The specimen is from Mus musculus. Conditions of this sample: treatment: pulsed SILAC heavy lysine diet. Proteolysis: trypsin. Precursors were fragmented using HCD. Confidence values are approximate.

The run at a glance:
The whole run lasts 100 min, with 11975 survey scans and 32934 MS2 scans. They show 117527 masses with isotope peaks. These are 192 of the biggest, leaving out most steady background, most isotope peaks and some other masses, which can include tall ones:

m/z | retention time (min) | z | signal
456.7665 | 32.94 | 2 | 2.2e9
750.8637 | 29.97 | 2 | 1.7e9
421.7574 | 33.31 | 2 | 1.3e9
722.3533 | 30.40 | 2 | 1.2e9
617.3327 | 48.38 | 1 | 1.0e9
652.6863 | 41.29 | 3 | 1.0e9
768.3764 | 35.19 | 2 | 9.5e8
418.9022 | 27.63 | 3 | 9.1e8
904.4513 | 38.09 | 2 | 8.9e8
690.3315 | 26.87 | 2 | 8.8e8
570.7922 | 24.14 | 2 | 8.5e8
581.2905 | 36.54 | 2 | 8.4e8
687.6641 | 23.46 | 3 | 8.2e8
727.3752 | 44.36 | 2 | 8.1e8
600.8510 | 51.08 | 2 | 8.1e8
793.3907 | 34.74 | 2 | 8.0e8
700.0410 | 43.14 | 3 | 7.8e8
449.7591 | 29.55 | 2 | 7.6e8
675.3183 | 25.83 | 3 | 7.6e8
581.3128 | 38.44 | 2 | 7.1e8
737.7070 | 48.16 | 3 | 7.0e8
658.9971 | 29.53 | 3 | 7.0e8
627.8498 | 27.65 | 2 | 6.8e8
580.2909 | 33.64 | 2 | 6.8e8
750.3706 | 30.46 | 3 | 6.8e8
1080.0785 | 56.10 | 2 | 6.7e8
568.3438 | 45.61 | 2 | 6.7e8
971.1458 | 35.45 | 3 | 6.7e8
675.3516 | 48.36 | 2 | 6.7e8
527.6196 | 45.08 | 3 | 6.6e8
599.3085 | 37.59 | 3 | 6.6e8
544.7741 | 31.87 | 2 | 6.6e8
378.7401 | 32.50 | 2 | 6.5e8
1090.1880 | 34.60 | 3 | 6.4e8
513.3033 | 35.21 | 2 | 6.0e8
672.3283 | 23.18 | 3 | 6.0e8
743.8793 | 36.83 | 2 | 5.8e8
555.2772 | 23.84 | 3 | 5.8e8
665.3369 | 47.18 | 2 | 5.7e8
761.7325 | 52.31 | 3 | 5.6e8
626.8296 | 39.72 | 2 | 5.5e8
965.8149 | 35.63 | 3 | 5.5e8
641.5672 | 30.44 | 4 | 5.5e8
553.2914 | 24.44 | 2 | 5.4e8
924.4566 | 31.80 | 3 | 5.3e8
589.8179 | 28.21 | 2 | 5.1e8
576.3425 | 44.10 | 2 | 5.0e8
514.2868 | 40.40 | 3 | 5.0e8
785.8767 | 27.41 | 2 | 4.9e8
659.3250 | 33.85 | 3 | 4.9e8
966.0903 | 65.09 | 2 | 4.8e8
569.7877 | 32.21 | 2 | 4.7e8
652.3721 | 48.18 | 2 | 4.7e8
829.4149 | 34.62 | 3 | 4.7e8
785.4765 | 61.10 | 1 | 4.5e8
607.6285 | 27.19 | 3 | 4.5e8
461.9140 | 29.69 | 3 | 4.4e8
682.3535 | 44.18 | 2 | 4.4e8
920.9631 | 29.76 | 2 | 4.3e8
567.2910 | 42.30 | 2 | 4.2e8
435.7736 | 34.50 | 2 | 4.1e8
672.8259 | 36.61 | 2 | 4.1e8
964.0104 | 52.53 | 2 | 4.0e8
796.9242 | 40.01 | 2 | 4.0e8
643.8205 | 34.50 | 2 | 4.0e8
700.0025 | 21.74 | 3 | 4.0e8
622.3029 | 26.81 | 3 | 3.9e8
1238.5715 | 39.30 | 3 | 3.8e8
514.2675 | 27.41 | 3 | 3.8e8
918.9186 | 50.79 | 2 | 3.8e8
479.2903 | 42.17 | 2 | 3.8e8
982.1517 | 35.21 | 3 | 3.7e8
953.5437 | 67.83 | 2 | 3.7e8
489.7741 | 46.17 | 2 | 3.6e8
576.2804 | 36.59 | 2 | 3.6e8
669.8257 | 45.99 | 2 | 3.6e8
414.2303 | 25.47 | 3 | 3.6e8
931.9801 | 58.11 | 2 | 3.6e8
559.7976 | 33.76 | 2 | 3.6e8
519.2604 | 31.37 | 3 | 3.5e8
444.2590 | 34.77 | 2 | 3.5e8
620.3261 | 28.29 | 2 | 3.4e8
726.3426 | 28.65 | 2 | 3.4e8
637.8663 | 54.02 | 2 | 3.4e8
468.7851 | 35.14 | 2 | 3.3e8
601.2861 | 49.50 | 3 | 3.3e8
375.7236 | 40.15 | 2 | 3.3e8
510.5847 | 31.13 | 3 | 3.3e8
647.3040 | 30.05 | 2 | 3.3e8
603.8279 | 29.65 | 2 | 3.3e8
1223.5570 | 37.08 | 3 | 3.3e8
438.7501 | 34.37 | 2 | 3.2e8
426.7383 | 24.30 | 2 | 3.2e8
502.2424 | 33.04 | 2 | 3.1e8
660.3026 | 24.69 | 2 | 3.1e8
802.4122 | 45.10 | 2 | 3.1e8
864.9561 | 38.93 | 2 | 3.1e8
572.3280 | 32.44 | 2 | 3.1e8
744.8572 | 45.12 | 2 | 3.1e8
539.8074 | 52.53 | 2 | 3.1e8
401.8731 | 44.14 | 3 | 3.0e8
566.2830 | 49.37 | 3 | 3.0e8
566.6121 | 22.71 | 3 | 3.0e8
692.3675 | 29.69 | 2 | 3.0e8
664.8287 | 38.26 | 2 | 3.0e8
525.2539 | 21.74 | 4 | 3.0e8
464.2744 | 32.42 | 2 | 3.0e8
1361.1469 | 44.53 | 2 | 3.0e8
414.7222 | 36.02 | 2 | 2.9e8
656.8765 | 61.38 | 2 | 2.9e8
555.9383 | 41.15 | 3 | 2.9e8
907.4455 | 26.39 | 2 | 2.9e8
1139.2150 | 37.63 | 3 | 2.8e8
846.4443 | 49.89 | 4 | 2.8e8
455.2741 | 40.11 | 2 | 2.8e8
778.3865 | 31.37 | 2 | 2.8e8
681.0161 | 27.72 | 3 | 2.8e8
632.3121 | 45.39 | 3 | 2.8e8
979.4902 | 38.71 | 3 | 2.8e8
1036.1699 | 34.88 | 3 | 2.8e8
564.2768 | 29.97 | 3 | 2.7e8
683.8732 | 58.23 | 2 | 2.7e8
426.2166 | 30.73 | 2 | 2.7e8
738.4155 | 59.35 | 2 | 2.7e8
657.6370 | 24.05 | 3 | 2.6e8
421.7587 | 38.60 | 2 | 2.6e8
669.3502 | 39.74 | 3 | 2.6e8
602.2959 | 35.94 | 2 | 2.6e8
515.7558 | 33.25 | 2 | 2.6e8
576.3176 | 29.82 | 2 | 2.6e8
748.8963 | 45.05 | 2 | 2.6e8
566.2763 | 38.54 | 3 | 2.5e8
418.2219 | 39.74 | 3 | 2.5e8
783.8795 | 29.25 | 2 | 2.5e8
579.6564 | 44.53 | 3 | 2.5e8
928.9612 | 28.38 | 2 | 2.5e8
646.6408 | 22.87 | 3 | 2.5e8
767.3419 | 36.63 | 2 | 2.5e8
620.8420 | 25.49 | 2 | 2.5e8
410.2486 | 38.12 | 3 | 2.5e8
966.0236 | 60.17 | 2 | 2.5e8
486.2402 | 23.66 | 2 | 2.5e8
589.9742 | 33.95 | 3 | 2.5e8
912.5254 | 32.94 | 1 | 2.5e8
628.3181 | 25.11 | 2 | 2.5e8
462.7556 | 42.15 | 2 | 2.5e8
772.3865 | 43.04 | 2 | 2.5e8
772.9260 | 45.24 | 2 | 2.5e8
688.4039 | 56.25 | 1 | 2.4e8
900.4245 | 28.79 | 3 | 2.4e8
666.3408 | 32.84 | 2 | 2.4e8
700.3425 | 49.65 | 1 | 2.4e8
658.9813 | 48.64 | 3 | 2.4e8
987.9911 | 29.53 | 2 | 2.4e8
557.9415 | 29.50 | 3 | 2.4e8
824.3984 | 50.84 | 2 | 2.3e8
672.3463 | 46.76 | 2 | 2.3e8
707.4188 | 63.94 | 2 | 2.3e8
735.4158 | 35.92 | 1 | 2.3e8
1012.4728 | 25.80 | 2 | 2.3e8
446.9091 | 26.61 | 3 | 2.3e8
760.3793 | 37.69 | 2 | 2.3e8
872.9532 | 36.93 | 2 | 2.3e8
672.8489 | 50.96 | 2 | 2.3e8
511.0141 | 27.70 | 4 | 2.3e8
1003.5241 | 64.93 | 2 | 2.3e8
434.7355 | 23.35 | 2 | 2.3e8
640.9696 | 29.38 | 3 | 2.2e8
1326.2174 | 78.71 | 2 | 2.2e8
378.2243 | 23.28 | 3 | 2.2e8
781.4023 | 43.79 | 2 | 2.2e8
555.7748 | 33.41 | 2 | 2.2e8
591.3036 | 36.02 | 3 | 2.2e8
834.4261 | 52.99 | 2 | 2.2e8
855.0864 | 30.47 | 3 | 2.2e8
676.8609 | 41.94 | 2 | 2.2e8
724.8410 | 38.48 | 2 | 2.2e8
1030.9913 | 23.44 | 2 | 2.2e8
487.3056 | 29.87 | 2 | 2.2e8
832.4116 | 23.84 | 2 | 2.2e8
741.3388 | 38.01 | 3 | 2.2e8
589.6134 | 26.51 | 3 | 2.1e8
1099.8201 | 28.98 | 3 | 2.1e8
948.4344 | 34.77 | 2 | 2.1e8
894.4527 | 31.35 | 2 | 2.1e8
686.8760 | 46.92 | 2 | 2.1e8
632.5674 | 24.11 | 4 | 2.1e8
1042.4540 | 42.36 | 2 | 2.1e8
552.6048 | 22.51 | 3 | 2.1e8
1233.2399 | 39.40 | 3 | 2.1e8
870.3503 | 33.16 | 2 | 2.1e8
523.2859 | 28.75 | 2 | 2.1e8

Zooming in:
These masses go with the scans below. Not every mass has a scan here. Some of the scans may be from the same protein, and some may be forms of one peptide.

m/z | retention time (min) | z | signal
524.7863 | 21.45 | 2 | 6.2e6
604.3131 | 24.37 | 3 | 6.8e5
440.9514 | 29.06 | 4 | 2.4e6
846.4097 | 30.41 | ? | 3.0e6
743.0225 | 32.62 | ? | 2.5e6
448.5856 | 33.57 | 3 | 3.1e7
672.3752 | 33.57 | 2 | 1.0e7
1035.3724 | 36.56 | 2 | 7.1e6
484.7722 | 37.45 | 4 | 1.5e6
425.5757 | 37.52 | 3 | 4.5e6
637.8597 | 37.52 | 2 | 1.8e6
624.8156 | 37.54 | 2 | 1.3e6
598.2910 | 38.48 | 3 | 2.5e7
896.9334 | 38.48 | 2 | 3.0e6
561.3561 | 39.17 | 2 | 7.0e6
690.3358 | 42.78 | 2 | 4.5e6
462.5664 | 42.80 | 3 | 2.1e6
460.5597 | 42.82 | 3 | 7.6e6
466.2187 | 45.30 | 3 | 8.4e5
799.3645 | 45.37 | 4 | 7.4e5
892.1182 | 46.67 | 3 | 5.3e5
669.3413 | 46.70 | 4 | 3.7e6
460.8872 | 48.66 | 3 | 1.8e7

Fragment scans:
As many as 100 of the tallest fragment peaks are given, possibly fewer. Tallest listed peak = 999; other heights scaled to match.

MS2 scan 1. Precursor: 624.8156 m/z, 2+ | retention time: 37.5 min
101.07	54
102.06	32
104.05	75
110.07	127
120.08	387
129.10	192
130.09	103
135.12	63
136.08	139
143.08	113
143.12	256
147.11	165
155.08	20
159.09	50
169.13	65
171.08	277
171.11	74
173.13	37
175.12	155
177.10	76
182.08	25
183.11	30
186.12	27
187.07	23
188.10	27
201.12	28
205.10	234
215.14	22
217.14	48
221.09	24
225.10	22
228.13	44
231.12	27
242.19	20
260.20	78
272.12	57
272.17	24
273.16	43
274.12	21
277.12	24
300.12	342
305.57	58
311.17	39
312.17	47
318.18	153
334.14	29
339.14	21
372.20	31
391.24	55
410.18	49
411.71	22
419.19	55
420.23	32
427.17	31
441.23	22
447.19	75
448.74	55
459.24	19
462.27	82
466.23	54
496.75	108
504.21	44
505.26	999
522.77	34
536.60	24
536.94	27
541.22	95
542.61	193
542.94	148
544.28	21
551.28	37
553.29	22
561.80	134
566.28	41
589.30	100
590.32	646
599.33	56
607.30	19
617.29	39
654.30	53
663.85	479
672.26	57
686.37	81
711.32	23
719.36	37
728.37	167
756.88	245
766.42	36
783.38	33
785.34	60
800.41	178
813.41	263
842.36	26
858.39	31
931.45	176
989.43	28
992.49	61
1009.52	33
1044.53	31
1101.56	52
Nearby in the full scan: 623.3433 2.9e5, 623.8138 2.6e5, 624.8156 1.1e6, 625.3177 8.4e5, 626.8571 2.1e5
Peptide: FGLMNSHAMLK (high, 99%)
From: Basement membrane-specific heparan sulfate proteoglycan core protein (Hspg2, Q05793)
Marked peaks: 104.05 = imm(M); 110.07 = imm(H); 120.08 = imm(F); 129.10 = y1-H2O; 130.09 = y1-NH3; 147.11 = y1; 177.10 = a2; 205.10 = b2; 242.19 = y2-H2O; 260.20 = y2; 318.18 = b3; 339.14 = internal NSH; 391.24 = y3; 410.18 = internal NSHA; 427.17 = internal SHAM; 462.27 = y4; 466.23 = y8 2+; 522.77 = y9 2+; 551.28 = y10 2+; 599.33 = y5; 686.37 = y6; 783.38 = y7-NH3; 800.41 = y7; 858.39 = b8; 931.45 = y8; 989.43 = b9; 1044.53 = y9; 1101.56 = y10

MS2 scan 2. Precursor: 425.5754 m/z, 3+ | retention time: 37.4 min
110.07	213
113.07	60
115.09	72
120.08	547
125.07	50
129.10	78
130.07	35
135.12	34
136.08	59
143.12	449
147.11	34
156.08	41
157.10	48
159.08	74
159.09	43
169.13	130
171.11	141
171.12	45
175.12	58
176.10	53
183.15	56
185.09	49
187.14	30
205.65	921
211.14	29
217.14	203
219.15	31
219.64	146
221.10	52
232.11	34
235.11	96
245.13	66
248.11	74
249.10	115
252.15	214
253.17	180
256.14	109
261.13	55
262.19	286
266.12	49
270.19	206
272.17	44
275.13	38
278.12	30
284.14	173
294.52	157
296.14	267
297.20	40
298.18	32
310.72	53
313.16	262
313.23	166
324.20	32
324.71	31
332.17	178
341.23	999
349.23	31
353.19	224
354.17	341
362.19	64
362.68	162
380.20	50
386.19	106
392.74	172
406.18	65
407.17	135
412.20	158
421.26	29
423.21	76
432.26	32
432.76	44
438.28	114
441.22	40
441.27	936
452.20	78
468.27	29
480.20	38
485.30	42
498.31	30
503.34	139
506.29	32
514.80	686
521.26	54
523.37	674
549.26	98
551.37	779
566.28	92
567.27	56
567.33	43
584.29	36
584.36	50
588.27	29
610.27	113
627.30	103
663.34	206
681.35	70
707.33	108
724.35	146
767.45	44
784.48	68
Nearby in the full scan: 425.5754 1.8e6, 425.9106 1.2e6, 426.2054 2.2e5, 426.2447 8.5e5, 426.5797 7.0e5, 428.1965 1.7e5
Peptide: LRAPLPWQHR(cit) (fairly high, 90%)
From: Basement membrane-specific heparan sulfate proteoglycan core protein (Hspg2, Q05793)
Marked peaks: 110.07 = imm(H); 159.08 = y1-NH3; 159.09 = imm(W); 171.12 = b3 2+; 176.10 = y1; 219.64 = b4 2+; 253.17 = b2-NH3; 270.19 = b2; 296.14 = y2-NH3; 313.16 = y2; 313.23 = a3; 324.20 = b3-NH3; 324.71 = b6 2+; 341.23 = b3; 354.17 = y5-NH3 2+; 362.68 = y5 2+; 412.20 = internal PWQ; 421.26 = b4-NH3; 423.21 = y3-H2O; 438.28 = b4; 441.22 = y3; 452.20 = internal WQH; 523.37 = a5; 549.26 = internal PWQH; 551.37 = b5; 610.27 = y4-NH3; 627.30 = y4; 707.33 = y5-NH3; 724.35 = y5

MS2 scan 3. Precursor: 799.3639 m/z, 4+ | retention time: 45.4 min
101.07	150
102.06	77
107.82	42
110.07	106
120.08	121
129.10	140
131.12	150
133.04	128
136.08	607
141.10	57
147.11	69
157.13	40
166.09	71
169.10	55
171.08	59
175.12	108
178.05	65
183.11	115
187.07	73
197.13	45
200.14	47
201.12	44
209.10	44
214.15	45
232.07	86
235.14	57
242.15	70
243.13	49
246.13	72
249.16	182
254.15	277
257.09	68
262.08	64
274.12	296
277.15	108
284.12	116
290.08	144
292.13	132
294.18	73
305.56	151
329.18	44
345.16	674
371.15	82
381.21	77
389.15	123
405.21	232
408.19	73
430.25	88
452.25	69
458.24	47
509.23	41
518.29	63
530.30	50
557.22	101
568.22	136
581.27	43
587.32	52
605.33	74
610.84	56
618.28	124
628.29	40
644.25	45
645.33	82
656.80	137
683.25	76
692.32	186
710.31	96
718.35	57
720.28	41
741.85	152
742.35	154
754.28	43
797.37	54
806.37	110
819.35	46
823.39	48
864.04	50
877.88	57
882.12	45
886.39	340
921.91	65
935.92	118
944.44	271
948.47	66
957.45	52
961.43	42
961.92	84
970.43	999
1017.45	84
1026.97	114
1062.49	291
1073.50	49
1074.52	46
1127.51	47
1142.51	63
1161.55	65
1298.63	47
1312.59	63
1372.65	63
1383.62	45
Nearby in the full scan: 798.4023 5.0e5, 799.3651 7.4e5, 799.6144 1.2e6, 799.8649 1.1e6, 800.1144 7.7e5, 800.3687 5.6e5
Peptide: LYQLSPADSGEYVC(cam)Q(deam)VAGSSHPEHEASFK (high, 98%)
From: Basement membrane-specific heparan sulfate proteoglycan core protein (Hspg2, Q05793)
Marked peaks: 101.07 = imm(Q); 102.06 = imm(E); 110.07 = imm(H); 120.08 = imm(F); 129.10 = y1-H2O; 133.04 = imm(C(cam)); 136.08 = imm(Y); 147.11 = y1; 249.16 = a2; 277.15 = b2; 284.12 = internal PAD; 294.18 = y2; 329.18 = internal QLS; 371.15 = internal SPAD; 381.21 = y3; 389.15 = internal VC(cam)Q(deam); 405.21 = b3; 452.25 = y4; 518.29 = b4; 557.22 = internal PADSGE; 587.32 = b5-H2O; 605.33 = b5; 628.29 = y11 2+; 656.80 = y12 2+; 692.32 = y13 2+; 718.35 = y6; 741.85 = y14 2+; 742.35 = y14 2+ isotope; 797.37 = y15-H2O 2+; 806.37 = y15 2+; 864.04 = y24 3+; 877.88 = y16-NH3 2+; 886.39 = y16 2+; 935.92 = y17 2+; 944.44 = y8; 1017.45 = y18 2+; 1161.55 = b11; 1312.59 = y12; 1383.62 = y13

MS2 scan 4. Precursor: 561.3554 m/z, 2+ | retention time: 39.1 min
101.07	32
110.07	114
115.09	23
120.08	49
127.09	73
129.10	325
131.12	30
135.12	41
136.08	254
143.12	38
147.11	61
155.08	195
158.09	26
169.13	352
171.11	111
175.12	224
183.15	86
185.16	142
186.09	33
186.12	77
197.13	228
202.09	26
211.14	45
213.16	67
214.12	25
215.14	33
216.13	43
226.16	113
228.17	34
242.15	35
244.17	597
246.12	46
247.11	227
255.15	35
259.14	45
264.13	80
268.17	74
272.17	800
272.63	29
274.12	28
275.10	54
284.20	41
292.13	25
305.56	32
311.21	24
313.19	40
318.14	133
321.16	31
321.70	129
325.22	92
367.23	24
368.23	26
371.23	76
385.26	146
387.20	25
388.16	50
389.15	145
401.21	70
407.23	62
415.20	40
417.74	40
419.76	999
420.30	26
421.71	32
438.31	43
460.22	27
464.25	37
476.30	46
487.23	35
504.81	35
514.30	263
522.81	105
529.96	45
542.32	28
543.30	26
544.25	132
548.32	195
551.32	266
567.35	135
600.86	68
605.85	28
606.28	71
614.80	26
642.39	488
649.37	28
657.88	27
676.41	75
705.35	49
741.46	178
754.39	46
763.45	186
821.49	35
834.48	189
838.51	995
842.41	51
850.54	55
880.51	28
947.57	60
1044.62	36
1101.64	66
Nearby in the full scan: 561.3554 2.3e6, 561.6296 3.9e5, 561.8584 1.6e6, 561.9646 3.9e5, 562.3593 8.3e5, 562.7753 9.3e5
Peptide: LGIPVKLEPR (high, 99%)
From: Basement membrane-specific heparan sulfate proteoglycan core protein (Hspg2, Q05793)
Marked peaks: 143.12 = a2; 158.09 = y1-NH3; 169.13 = internal PV-CO; 171.11 = b2; 175.12 = y1; 183.15 = internal IP-CO; 197.13 = internal PV; 211.14 = internal IP; 228.17 = internal VK; 255.15 = y2-NH3; 268.17 = internal GIP; 272.17 = y2; 284.20 = b3; 313.19 = y5-NH3 2+; 321.70 = y5 2+; 325.22 = internal PVK; 367.23 = internal GIPV; 371.23 = y6 2+; 401.21 = y3; 419.76 = y7 2+; 438.31 = internal IPVK; 476.30 = y8 2+; 504.81 = y9 2+; 514.30 = y4; 567.35 = internal PVKLE; 642.39 = y5; 741.46 = y6; 821.49 = y7-NH3; 838.51 = y7; 850.54 = b8

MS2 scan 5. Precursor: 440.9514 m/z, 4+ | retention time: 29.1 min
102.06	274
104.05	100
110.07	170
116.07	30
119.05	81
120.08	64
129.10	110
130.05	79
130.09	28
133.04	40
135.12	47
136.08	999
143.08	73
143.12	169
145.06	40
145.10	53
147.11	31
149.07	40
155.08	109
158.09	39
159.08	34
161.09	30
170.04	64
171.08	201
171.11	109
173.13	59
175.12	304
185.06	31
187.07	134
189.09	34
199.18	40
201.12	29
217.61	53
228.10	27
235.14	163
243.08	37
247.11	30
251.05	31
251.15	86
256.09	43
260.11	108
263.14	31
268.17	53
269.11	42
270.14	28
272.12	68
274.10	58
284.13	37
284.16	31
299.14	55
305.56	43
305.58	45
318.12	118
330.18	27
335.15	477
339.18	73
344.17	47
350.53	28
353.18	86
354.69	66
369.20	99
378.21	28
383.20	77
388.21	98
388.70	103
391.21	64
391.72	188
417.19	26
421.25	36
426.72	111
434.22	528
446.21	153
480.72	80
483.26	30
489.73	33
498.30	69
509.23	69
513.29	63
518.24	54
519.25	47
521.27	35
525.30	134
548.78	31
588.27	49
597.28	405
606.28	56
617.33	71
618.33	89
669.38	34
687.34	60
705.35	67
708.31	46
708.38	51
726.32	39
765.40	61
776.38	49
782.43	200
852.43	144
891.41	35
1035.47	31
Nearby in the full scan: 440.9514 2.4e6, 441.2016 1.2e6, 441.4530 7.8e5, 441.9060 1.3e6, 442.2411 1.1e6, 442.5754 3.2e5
Peptide: LHHMSVADSGEYVC(cam)R (high, 99%)
From: Basement membrane-specific heparan sulfate proteoglycan core protein (Hspg2, Q05793)
Marked peaks: 102.06 = imm(E); 104.05 = imm(M); 110.07 = imm(H); 133.04 = imm(C(cam)); 136.08 = imm(Y); 143.12 = internal VA-CO; 145.06 = internal SG; 158.09 = y1-NH3; 159.08 = internal AD-CO; 171.11 = internal VA; 175.12 = y1; 187.07 = internal AD; 217.61 = y3 2+; 235.14 = internal YV-CO; 251.15 = b2; 256.09 = internal ADS-H2O; 260.11 = internal VC(cam); 263.14 = internal YV; 269.11 = internal HM; 274.10 = internal ADS; 299.14 = y4 2+; 318.12 = y2-NH3; 335.15 = y2; 344.17 = b6-H2O 2+; 353.18 = b6 2+; 388.21 = b3; 388.70 = b7 2+; 417.19 = y3-NH3; 434.22 = y3; 446.21 = b8 2+; 480.72 = b9-H2O 2+; 489.73 = b9 2+; 509.23 = b10-H2O 2+; 518.24 = b10 2+; 519.25 = b4; 588.27 = b5-H2O; 597.28 = y4; 606.28 = b5; 687.34 = b6-H2O; 705.35 = b6; 708.31 = y5-H2O; 726.32 = y5; 776.38 = b7; 891.41 = b8; 1035.47 = b10

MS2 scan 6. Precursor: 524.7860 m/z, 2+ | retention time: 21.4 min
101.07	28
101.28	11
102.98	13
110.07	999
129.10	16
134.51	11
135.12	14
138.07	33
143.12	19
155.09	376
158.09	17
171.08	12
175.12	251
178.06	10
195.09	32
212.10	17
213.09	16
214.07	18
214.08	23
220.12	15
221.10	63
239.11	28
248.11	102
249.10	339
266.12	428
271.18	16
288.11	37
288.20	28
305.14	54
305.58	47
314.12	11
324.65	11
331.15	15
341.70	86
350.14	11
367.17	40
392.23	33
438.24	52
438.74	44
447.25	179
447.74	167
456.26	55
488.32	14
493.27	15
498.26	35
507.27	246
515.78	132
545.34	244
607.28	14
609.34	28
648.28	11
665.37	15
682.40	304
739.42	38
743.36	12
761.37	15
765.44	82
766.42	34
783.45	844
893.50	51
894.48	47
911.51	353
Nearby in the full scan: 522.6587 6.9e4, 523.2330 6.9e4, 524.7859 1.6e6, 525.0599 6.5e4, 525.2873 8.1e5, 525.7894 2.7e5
Peptide: HQTHGSLLR (high, 99%)
From: Basement membrane-specific heparan sulfate proteoglycan core protein (Hspg2, Q05793)
Marked peaks: 101.07 = imm(Q); 110.07 = imm(H); 158.09 = y1-NH3; 175.12 = y1; 195.09 = internal HG; 221.10 = internal TH-H2O; 239.11 = internal TH; 248.11 = b2-H2O; 249.10 = b2-NH3; 266.12 = b2; 271.18 = y2-NH3; 288.20 = y2; 324.65 = b6 2+; 341.70 = y6 2+; 350.14 = b3-NH3; 367.17 = b3; 392.23 = y7 2+; 447.25 = y8-H2O 2+; 447.74 = y8-NH3 2+; 456.26 = y8 2+; 488.32 = y4; 515.78 = precursor-H2O 2+; 545.34 = y5; 648.28 = b6; 665.37 = y6-NH3; 682.40 = y6; 743.36 = b7-H2O; 761.37 = b7; 765.44 = y7-H2O; 766.42 = y7-NH3; 783.45 = y7; 893.50 = y8-H2O; 894.48 = y8-NH3; 911.51 = y8

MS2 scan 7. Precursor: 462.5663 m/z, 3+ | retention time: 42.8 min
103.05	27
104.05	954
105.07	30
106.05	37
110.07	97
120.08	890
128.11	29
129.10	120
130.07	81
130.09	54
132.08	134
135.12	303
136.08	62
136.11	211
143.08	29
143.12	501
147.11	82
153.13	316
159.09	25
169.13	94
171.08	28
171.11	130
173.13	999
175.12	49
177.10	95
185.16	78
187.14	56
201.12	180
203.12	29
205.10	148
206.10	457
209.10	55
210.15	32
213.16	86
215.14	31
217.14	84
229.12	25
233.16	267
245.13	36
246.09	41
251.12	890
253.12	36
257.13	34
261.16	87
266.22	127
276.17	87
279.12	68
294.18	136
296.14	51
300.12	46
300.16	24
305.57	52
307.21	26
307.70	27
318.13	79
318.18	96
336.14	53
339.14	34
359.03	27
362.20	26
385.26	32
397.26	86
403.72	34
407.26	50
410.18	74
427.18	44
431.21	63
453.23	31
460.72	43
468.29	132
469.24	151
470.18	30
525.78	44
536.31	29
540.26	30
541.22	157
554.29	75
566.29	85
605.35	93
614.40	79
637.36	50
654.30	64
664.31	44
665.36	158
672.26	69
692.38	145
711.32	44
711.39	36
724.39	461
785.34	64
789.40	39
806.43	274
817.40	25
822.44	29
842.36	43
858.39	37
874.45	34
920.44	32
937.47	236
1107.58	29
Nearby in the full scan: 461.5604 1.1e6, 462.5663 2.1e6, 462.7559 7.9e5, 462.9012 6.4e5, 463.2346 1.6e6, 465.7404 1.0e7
Peptide: MFGLMNSHAMLK(+6) (high, 99%)
From: Basement membrane-specific heparan sulfate proteoglycan core protein (Hspg2, Q05793)
Marked peaks: 104.05 = imm(M); 110.07 = imm(H); 120.08 = imm(F); 135.12 = y1-H2O; 136.11 = y1-NH3; 143.12 = internal GL-CO; 153.13 = y1; 171.11 = internal GL; 177.10 = internal FG-CO; 205.10 = internal FG; 209.10 = internal HA; 217.14 = internal LM-CO; 245.13 = internal LM; 246.09 = internal MN; 251.12 = a2; 266.22 = y2; 279.12 = b2; 296.14 = internal SHA; 318.13 = b3-H2O; 318.18 = internal FGL; 336.14 = b3; 339.14 = internal NSH; 397.26 = y3; 403.72 = y7 2+; 410.18 = internal NSHA; 427.18 = internal SHAM; 431.21 = b4-H2O; 453.23 = internal HAML; 460.72 = y8-NH3 2+; 468.29 = y4; 469.24 = y8 2+; 470.18 = internal MNSH; 525.78 = y9 2+; 554.29 = y10 2+; 605.35 = y5; 692.38 = y6; 789.40 = y7-NH3; 806.43 = y7; 920.44 = y8-NH3; 937.47 = y8; 1107.58 = y10

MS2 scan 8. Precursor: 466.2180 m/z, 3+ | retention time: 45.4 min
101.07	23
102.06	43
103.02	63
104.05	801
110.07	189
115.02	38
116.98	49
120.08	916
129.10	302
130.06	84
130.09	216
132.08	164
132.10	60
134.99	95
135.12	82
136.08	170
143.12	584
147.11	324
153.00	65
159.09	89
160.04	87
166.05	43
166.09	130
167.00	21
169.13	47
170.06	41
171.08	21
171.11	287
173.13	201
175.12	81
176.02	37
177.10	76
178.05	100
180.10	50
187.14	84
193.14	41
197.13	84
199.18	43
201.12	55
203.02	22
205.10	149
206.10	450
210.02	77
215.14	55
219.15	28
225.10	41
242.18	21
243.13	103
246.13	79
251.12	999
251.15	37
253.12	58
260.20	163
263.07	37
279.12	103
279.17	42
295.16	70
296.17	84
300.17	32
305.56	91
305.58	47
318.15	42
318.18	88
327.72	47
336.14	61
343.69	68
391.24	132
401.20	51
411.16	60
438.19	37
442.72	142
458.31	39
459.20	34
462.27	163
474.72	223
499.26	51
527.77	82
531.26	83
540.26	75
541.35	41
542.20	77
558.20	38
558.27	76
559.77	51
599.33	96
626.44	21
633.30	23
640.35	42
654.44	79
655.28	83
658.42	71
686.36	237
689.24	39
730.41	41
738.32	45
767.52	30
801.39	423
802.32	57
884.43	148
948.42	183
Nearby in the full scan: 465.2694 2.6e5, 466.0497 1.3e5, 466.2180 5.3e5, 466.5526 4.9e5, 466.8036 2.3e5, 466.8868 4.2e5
Against scan 7, this peptide measures about 10.96 Da heavier. The peaks in common include scan 7's b2 and b3. Moved by the same mass, divided by the ion's charge: scan 7's y8 to 948.42, y8 2+ to 474.72, y9 2+ to 531.26, y10 2+ to 559.77.
Peptide: MFGLM(ox)N(deam)SHAMLK (high, 99%)
From: Basement membrane-specific heparan sulfate proteoglycan core protein (Hspg2, Q05793)
Marked peaks: 104.05 = imm(M); 110.07 = imm(H); 120.08 = imm(F); 129.10 = y1-H2O; 130.09 = y1-NH3; 143.12 = internal GL-CO; 147.11 = y1; 171.11 = internal GL; 177.10 = internal FG-CO; 205.10 = internal FG; 225.10 = internal SH; 242.18 = y2-H2O; 251.12 = a2; 260.20 = y2; 263.07 = internal M(ox)N(deam); 279.12 = b2; 300.17 = y5 2+; 318.15 = internal GLM(ox); 318.18 = internal FGL; 336.14 = b3; 343.69 = y6 2+; 391.24 = y3; 401.20 = y7 2+; 411.16 = internal N(deam)SHA; 442.72 = y8-CH4SO 2+; 462.27 = y4; 474.72 = y8 2+; 499.26 = y9-CH4SO 2+; 527.77 = y10-CH4SO 2+; 531.26 = y9 2+; 559.77 = y10 2+; 599.33 = y5; 633.30 = y11 2+; 686.36 = y6; 801.39 = y7; 884.43 = y8-CH4SO; 948.42 = y8

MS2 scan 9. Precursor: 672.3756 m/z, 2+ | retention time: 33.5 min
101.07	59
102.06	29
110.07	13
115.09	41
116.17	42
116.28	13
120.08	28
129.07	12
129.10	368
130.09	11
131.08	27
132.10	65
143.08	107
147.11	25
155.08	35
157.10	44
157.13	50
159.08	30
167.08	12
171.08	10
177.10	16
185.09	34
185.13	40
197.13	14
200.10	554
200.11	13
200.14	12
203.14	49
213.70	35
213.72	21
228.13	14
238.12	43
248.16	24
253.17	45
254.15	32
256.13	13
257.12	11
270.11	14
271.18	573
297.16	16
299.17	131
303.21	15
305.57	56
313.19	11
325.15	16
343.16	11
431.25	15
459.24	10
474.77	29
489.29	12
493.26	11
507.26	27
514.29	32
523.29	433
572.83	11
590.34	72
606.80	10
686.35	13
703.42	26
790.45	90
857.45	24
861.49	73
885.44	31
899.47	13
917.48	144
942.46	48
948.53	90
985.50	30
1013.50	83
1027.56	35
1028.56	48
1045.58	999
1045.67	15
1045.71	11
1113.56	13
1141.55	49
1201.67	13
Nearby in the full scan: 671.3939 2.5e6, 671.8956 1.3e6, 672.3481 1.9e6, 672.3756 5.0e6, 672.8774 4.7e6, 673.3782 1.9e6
Peptide: AAGVPSASITWRK (high, 99%)
From: Basement membrane-specific heparan sulfate proteoglycan core protein (Hspg2, Q05793)
Marked peaks: 101.07 = internal AG-CO; 115.09 = a2; 129.07 = internal AG; 129.10 = y1-H2O; 130.09 = y1-NH3; 131.08 = internal SA-CO; 143.08 = b2; 147.11 = y1; 157.10 = internal GV; 159.08 = internal SA; 167.08 = internal PS-H2O; 185.09 = internal PS; 197.13 = internal VP; 200.10 = b3; 228.13 = internal AGV; 238.12 = internal PSA-H2O; 254.15 = internal GVP; 256.13 = internal PSA; 271.18 = a4; 299.17 = b4; 303.21 = y2; 343.16 = internal PSAS; 431.25 = y7 2+; 474.77 = y8 2+; 489.29 = y3; 514.29 = y9-H2O 2+; 523.29 = y9 2+; 572.83 = y10 2+; 590.34 = y4; 703.42 = y5; 790.45 = y6; 861.49 = y7; 948.53 = y8; 1027.56 = y9-H2O; 1028.56 = y9-NH3; 1045.58 = y9; 1201.67 = y11

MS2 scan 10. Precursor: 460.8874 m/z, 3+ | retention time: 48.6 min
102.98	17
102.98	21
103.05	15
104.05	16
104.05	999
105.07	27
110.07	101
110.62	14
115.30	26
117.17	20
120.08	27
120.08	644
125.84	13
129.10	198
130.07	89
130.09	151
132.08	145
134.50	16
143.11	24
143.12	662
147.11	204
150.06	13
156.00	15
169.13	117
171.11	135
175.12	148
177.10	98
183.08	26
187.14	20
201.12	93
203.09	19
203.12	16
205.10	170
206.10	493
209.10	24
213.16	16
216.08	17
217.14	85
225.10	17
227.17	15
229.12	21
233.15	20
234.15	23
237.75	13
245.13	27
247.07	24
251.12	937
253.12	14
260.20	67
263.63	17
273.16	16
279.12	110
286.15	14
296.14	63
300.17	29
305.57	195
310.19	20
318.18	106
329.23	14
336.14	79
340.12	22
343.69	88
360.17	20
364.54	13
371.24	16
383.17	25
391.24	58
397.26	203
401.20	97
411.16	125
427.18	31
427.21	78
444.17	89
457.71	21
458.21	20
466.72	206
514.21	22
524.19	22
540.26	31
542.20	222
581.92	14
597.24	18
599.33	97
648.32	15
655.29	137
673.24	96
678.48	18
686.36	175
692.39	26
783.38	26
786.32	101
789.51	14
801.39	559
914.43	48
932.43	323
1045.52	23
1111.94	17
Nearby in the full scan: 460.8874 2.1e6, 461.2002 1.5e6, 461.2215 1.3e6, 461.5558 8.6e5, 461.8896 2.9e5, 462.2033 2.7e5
Relative to scan 8, the neutral mass is about 15.99 Da lighter. Shared peaks include that scan's y2, y3, y5, y5 2+, y6, y6 2+, y7 and y7 2+. Shifted by that mass, divided by the ion's charge: that scan's y8 to 932.43, y8 2+ to 466.72.
Peptide: MFGLMN(deam)SHAMLK (high, 99%)
From: Basement membrane-specific heparan sulfate proteoglycan core protein (Hspg2, Q05793)
Marked peaks: 104.05 = imm(M); 110.07 = imm(H); 120.08 = imm(F); 129.10 = y1-H2O; 130.09 = y1-NH3; 143.12 = internal GL-CO; 147.11 = y1; 171.11 = internal GL; 177.10 = internal FG-CO; 203.09 = internal AM; 205.10 = internal FG; 209.10 = internal HA; 217.14 = internal LM-CO; 225.10 = internal SH; 245.13 = internal LM; 247.07 = internal MN(deam); 251.12 = a2; 260.20 = y2; 279.12 = b2; 296.14 = internal SHA; 300.17 = y5 2+; 318.18 = internal FGL; 336.14 = b3; 340.12 = internal N(deam)SH; 343.69 = y6 2+; 391.24 = y3; 401.20 = y7 2+; 411.16 = internal N(deam)SHA; 427.18 = internal SHAM; 457.71 = y8-H2O 2+; 458.21 = y8-NH3 2+; 466.72 = y8 2+; 599.33 = y5; 686.36 = y6; 783.38 = y7-H2O; 801.39 = y7; 914.43 = y8-H2O; 932.43 = y8; 1045.52 = y9

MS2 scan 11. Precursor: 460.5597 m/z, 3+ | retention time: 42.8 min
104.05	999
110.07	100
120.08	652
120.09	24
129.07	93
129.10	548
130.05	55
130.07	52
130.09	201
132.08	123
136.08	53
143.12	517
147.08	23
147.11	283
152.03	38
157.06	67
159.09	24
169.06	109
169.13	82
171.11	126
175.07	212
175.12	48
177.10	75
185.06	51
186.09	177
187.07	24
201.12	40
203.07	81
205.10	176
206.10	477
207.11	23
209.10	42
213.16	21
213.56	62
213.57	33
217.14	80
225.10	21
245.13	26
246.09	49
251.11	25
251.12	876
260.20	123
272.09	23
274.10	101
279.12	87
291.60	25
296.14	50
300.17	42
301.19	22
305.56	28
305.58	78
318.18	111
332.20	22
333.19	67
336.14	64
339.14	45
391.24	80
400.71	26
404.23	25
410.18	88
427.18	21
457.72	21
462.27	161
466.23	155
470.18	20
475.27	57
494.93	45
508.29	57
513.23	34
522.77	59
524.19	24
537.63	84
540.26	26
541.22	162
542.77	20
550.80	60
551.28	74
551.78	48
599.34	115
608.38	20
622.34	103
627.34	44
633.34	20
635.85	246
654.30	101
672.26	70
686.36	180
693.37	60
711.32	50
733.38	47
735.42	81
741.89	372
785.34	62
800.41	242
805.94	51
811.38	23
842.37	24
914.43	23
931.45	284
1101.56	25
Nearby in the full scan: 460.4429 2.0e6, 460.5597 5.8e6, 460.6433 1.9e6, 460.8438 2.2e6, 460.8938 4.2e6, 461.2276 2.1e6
Relative to scan 10, this peptide measures about 0.98 Da lighter. Shared peaks include scan 10's b2, b3, y1, y2, y3, y5, y5 2+ and y6. Moved by the same mass, divided by the ion's charge: scan 10's y7 to 800.41, y7 2+ to 400.71, y8 to 931.45, y8 2+ to 466.23.
Peptide: MFGLMNSHAMLK (high, 99%)
From: Basement membrane-specific heparan sulfate proteoglycan core protein (Hspg2, Q05793)
Marked peaks: 104.05 = imm(M); 110.07 = imm(H); 120.08 = imm(F); 129.10 = y1-H2O; 130.09 = y1-NH3; 143.12 = internal GL-CO; 147.11 = y1; 171.11 = internal GL; 177.10 = internal FG-CO; 205.10 = internal FG; 209.10 = internal HA; 217.14 = internal LM-CO; 225.10 = internal SH; 245.13 = internal LM; 246.09 = internal MN; 251.12 = a2; 260.20 = y2; 279.12 = b2; 296.14 = internal SHA; 300.17 = y5 2+; 318.18 = internal FGL; 336.14 = b3; 339.14 = internal NSH; 391.24 = y3; 400.71 = y7 2+; 410.18 = internal NSHA; 427.18 = internal SHAM; 457.72 = y8-NH3 2+; 462.27 = y4; 466.23 = y8 2+; 470.18 = internal MNSH; 522.77 = y9 2+; 542.77 = y10-NH3 2+; 551.28 = y10 2+; 599.34 = y5; 686.36 = y6; 800.41 = y7; 914.43 = y8-NH3; 931.45 = y8; 1101.56 = y10

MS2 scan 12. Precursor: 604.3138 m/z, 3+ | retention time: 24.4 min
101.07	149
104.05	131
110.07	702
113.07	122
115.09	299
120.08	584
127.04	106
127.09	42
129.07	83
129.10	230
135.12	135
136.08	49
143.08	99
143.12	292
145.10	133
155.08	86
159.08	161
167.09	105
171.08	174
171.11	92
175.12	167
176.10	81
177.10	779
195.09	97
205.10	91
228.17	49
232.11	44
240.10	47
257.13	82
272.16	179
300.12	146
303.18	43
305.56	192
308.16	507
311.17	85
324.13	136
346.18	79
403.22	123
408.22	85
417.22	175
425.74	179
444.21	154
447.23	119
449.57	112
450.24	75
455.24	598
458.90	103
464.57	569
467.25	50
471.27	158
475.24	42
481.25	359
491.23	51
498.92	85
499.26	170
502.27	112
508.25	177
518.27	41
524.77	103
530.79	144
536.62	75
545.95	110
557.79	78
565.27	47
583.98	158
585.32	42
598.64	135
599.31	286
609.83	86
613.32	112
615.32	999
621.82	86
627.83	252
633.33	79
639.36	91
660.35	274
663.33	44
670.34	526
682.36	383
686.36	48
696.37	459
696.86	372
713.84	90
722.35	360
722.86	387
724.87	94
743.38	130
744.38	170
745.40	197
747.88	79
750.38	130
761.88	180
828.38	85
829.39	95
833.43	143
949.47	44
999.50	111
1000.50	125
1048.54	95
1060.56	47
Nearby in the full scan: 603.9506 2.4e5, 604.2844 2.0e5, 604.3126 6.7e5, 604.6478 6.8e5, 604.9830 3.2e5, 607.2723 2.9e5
Peptide: RGGSLPAGHQVHGHMLR as its M+1 isotope (fairly high, 90%)
From: Basement membrane-specific heparan sulfate proteoglycan core protein (Hspg2, Q05793)
Marked peaks: 101.07 = imm(Q); 104.05 = imm(M); 110.07 = imm(H); 175.12 = y1; 417.22 = b9 2+; 471.27 = b5; 481.25 = b10 2+; 491.23 = internal PAGHQ; 530.79 = b11 2+; 557.79 = y9 2+; 599.31 = b12 2+; 613.32 = y5; 621.82 = y11 2+; 627.83 = b13 2+; 639.36 = b7; 670.34 = y12 2+; 750.38 = y6; 761.88 = b15 2+; 833.43 = b9; 1060.56 = b11

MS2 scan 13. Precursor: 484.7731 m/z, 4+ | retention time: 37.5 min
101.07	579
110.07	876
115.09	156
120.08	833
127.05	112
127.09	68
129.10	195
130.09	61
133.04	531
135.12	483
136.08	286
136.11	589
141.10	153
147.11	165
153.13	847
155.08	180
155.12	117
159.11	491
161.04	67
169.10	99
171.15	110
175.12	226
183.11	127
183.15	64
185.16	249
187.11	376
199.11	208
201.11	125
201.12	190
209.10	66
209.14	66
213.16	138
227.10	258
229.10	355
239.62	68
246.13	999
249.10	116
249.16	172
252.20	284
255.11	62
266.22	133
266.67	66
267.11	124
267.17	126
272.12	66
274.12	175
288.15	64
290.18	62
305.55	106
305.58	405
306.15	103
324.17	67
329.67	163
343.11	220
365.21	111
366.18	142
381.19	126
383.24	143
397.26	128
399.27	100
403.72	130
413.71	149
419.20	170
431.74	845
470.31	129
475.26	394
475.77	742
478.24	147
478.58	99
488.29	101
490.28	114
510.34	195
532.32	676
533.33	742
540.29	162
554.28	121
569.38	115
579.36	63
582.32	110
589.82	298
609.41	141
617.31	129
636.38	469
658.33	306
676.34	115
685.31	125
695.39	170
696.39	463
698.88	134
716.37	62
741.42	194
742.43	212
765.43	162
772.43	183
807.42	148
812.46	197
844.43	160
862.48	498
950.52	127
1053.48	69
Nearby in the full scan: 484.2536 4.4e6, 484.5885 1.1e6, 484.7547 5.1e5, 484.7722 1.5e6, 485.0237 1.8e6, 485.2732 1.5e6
Peptide: SVHGPPTVSVLPEGPVHVK (high, 99%)
From: Basement membrane-specific heparan sulfate proteoglycan core protein (Hspg2, Q05793)
Marked peaks: 110.07 = imm(H); 129.10 = y1-H2O; 130.09 = y1-NH3; 147.11 = y1; 159.11 = a2; 169.10 = b2-H2O; 187.11 = b2; 239.62 = b5 2+; 288.15 = b6 2+; 290.18 = y5 2+; 306.15 = b3-H2O; 324.17 = b3; 329.67 = b7-H2O 2+; 381.19 = b4; 383.24 = y3; 431.74 = y8 2+; 478.24 = b5; 488.29 = y9 2+; 579.36 = y5; 617.31 = internal PEGPVH; 636.38 = y6; 658.33 = b7-H2O; 676.34 = b7; 765.43 = y7; 844.43 = b9-H2O; 862.48 = y8

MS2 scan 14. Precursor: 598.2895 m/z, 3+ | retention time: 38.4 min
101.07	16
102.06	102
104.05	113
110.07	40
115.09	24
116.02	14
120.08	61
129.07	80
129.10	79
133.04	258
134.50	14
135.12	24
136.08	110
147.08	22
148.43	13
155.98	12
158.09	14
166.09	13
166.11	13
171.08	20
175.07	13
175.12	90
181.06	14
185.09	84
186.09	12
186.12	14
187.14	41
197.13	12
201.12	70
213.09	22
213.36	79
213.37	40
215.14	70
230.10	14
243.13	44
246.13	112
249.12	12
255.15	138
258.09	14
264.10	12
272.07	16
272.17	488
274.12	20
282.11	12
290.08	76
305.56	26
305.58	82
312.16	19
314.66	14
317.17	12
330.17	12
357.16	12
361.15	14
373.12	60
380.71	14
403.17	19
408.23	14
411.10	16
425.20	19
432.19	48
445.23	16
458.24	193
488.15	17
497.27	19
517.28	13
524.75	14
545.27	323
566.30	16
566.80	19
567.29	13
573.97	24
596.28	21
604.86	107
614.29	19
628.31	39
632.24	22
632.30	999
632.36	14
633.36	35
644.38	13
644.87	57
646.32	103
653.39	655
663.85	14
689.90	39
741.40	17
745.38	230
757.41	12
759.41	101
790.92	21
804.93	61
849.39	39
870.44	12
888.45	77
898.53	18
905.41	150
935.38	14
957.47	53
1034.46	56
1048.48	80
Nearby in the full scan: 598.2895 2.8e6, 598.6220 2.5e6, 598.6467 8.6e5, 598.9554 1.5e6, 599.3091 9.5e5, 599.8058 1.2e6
Peptide: MGKDITLEC(cam)ISSGEPR (high, 99%)
From: Basement membrane-specific heparan sulfate proteoglycan core protein (Hspg2, Q05793)
Marked peaks: 102.06 = imm(E); 104.05 = imm(M); 133.04 = imm(C(cam)); 147.08 = internal SS-CO; 158.09 = y1-NH3; 175.07 = internal SS; 175.12 = y1; 186.12 = internal GK; 187.14 = internal IT-CO; 197.13 = internal IT-H2O; 201.12 = internal IS; 215.14 = internal IT; 243.13 = internal LE; 246.13 = internal C(cam)I-CO; 255.15 = y2-NH3; 272.07 = internal EC(cam)-H2O; 272.17 = y2; 274.12 = internal C(cam)I; 290.08 = internal EC(cam); 312.16 = internal DIT-H2O; 314.66 = b6-H2O 2+; 317.17 = b3; 330.17 = internal DIT; 361.15 = internal C(cam)IS; 403.17 = internal LEC(cam); 432.19 = b4; 458.24 = y4; 524.75 = b9 2+; 614.29 = y6-H2O; 628.31 = b6-H2O; 632.30 = y6; 646.32 = b6; 741.40 = b7-H2O; 745.38 = y7; 759.41 = b7; 870.44 = b8-H2O; 888.45 = b8; 905.41 = y8; 1034.46 = y9; 1048.48 = b9

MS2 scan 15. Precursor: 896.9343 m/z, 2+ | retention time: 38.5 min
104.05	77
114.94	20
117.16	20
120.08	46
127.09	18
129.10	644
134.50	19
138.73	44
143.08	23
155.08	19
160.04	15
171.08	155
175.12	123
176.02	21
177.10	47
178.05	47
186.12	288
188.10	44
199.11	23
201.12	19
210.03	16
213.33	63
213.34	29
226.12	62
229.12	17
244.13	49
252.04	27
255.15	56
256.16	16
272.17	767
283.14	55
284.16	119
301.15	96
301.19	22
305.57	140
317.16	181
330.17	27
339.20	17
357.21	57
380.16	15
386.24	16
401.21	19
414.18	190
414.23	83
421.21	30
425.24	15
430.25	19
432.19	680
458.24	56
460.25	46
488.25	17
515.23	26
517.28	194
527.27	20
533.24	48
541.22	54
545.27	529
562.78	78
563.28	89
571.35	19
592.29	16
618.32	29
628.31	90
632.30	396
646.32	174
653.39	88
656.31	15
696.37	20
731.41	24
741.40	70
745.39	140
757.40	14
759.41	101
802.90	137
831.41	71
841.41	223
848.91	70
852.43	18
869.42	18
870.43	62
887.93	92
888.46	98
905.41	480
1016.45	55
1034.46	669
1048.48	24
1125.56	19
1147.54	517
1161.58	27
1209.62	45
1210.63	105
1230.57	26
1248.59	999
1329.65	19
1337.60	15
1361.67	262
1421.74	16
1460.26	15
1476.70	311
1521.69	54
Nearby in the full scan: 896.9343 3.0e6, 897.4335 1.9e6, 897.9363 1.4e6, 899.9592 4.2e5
Same neutral mass as scan 14, at another charge and at about the same time. Recurring here: scan 14's b9, y1, y2, y4, y6, y7, y8 and y9.
Peptide: MGKDITLEC(cam)ISSGEPR (high, 99%)
From: Basement membrane-specific heparan sulfate proteoglycan core protein (Hspg2, Q05793)
Marked peaks: 104.05 = imm(M); 175.12 = y1; 186.12 = internal GK; 201.12 = internal IS; 229.12 = internal DI; 244.13 = internal KD; 255.15 = y2-NH3; 272.17 = y2; 301.15 = internal GKD; 317.16 = b3; 330.17 = internal DIT; 357.21 = internal KDI; 401.21 = y3; 414.18 = b4-H2O; 414.23 = internal GKDI; 432.19 = b4; 458.24 = y4; 517.28 = a5; 527.27 = b5-H2O; 545.27 = b5; 618.32 = a6; 628.31 = b6-H2O; 632.30 = y6; 646.32 = b6; 731.41 = a7; 741.40 = b7-H2O; 745.39 = y7; 759.41 = b7; 802.90 = y14 2+; 831.41 = y15 2+; 870.43 = b8-H2O; 887.93 = precursor-H2O 2+; 888.46 = b8; 905.41 = y8; 1016.45 = y9-H2O; 1034.46 = y9; 1048.48 = b9; 1147.54 = y10; 1248.59 = b11; 1361.67 = y12; 1476.70 = y13; 1521.69 = b14

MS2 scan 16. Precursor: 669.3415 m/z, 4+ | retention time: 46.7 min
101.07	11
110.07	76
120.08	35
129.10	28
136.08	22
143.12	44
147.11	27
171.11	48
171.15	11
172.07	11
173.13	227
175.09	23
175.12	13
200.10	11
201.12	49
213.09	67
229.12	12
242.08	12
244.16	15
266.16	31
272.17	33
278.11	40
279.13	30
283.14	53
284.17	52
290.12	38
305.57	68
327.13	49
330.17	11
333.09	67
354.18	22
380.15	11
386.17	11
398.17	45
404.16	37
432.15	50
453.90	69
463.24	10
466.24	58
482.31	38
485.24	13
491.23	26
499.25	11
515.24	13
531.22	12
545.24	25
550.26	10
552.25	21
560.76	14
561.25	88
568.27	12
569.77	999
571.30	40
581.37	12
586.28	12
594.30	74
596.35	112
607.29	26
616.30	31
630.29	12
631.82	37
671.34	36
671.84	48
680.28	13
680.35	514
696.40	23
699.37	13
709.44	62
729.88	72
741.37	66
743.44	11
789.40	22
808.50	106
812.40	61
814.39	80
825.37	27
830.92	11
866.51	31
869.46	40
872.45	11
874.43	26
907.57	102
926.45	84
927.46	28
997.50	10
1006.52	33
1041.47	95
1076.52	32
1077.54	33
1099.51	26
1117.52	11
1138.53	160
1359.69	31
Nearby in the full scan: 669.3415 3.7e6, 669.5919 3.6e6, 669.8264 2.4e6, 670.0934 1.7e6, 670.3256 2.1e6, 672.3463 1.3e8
Peptide: VAEGQTLDLSCVVPGQAHAQVTWHK (high, 99%)
From: Basement membrane-specific heparan sulfate proteoglycan core protein (Hspg2, Q05793)
Marked peaks: 101.07 = imm(Q); 110.07 = imm(H); 129.10 = y1-H2O; 143.12 = a2; 147.11 = y1; 171.11 = b2; 266.16 = y2-H2O; 283.14 = internal PGQ; 284.17 = y2; 290.12 = internal SCV; 330.17 = internal TLD; 354.18 = internal PGQA; 386.17 = internal AEGQ; 453.90 = y12 3+; 485.24 = b5; 491.23 = internal PGQAH; 568.27 = b6-H2O; 571.30 = y4; 586.28 = b6; 594.30 = y10-H2O 2+; 631.82 = y11 2+; 671.34 = y12-H2O 2+; 671.84 = y12-NH3 2+; 680.35 = y12 2+; 699.37 = b7; 729.88 = y13 2+; 814.39 = b8; 830.92 = y15 2+; 869.46 = y7; 874.43 = y16 2+; 1006.52 = y8; 1099.51 = b11-H2O; 1117.52 = b11; 1359.69 = y12

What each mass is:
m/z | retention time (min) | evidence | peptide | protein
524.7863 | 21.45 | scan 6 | HQTHGSLLR | Hspg2
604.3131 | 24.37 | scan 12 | RGGSLPAGHQVHGHMLR as its M+1 isotope | Hspg2
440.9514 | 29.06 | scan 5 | LHHMSVADSGEYVC(cam)R | Hspg2
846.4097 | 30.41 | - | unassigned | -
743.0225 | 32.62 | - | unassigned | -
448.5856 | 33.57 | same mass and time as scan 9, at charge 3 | AAGVPSASITWRK | Hspg2
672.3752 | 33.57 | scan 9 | AAGVPSASITWRK | Hspg2
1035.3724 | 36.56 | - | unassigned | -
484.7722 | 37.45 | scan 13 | SVHGPPTVSVLPEGPVHVK | Hspg2
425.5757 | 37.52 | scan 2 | LRAPLPWQHR(cit) | Hspg2
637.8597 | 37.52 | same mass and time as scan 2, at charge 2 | LRAPLPWQHR(cit) | Hspg2
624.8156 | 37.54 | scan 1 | FGLMNSHAMLK | Hspg2
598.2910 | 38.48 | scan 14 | MGKDITLEC(cam)ISSGEPR | Hspg2
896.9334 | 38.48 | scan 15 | MGKDITLEC(cam)ISSGEPR | Hspg2
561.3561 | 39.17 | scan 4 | LGIPVKLEPR | Hspg2
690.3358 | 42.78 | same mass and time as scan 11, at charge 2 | MFGLMNSHAMLK | Hspg2
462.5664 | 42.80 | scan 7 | MFGLMNSHAMLK(+6) | Hspg2
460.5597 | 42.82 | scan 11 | MFGLMNSHAMLK | Hspg2
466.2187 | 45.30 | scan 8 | MFGLM(ox)N(deam)SHAMLK | Hspg2
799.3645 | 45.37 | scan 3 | LYQLSPADSGEYVC(cam)Q(deam)VAGSSHPEHEASFK | Hspg2
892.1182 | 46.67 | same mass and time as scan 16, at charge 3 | VAEGQTLDLSCVVPGQAHAQVTWHK | Hspg2
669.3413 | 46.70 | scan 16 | VAEGQTLDLSCVVPGQAHAQVTWHK | Hspg2
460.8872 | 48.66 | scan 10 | MFGLMN(deam)SHAMLK | Hspg2

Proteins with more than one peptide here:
- Scans 1, 2, 3, 4, 5, 6, 7, 8, 9, 10, 11, 12, 13, 14, 15 and 16: 12 peptides of Basement membrane-specific heparan sulfate proteoglycan core protein (Hspg2, Q05793). These scans cover residues 1978-1990, 2008-2022, 2160-2201, 2291-2328, 2429-2463, 2471-2492 and 2569-2578 of its 3707 residues.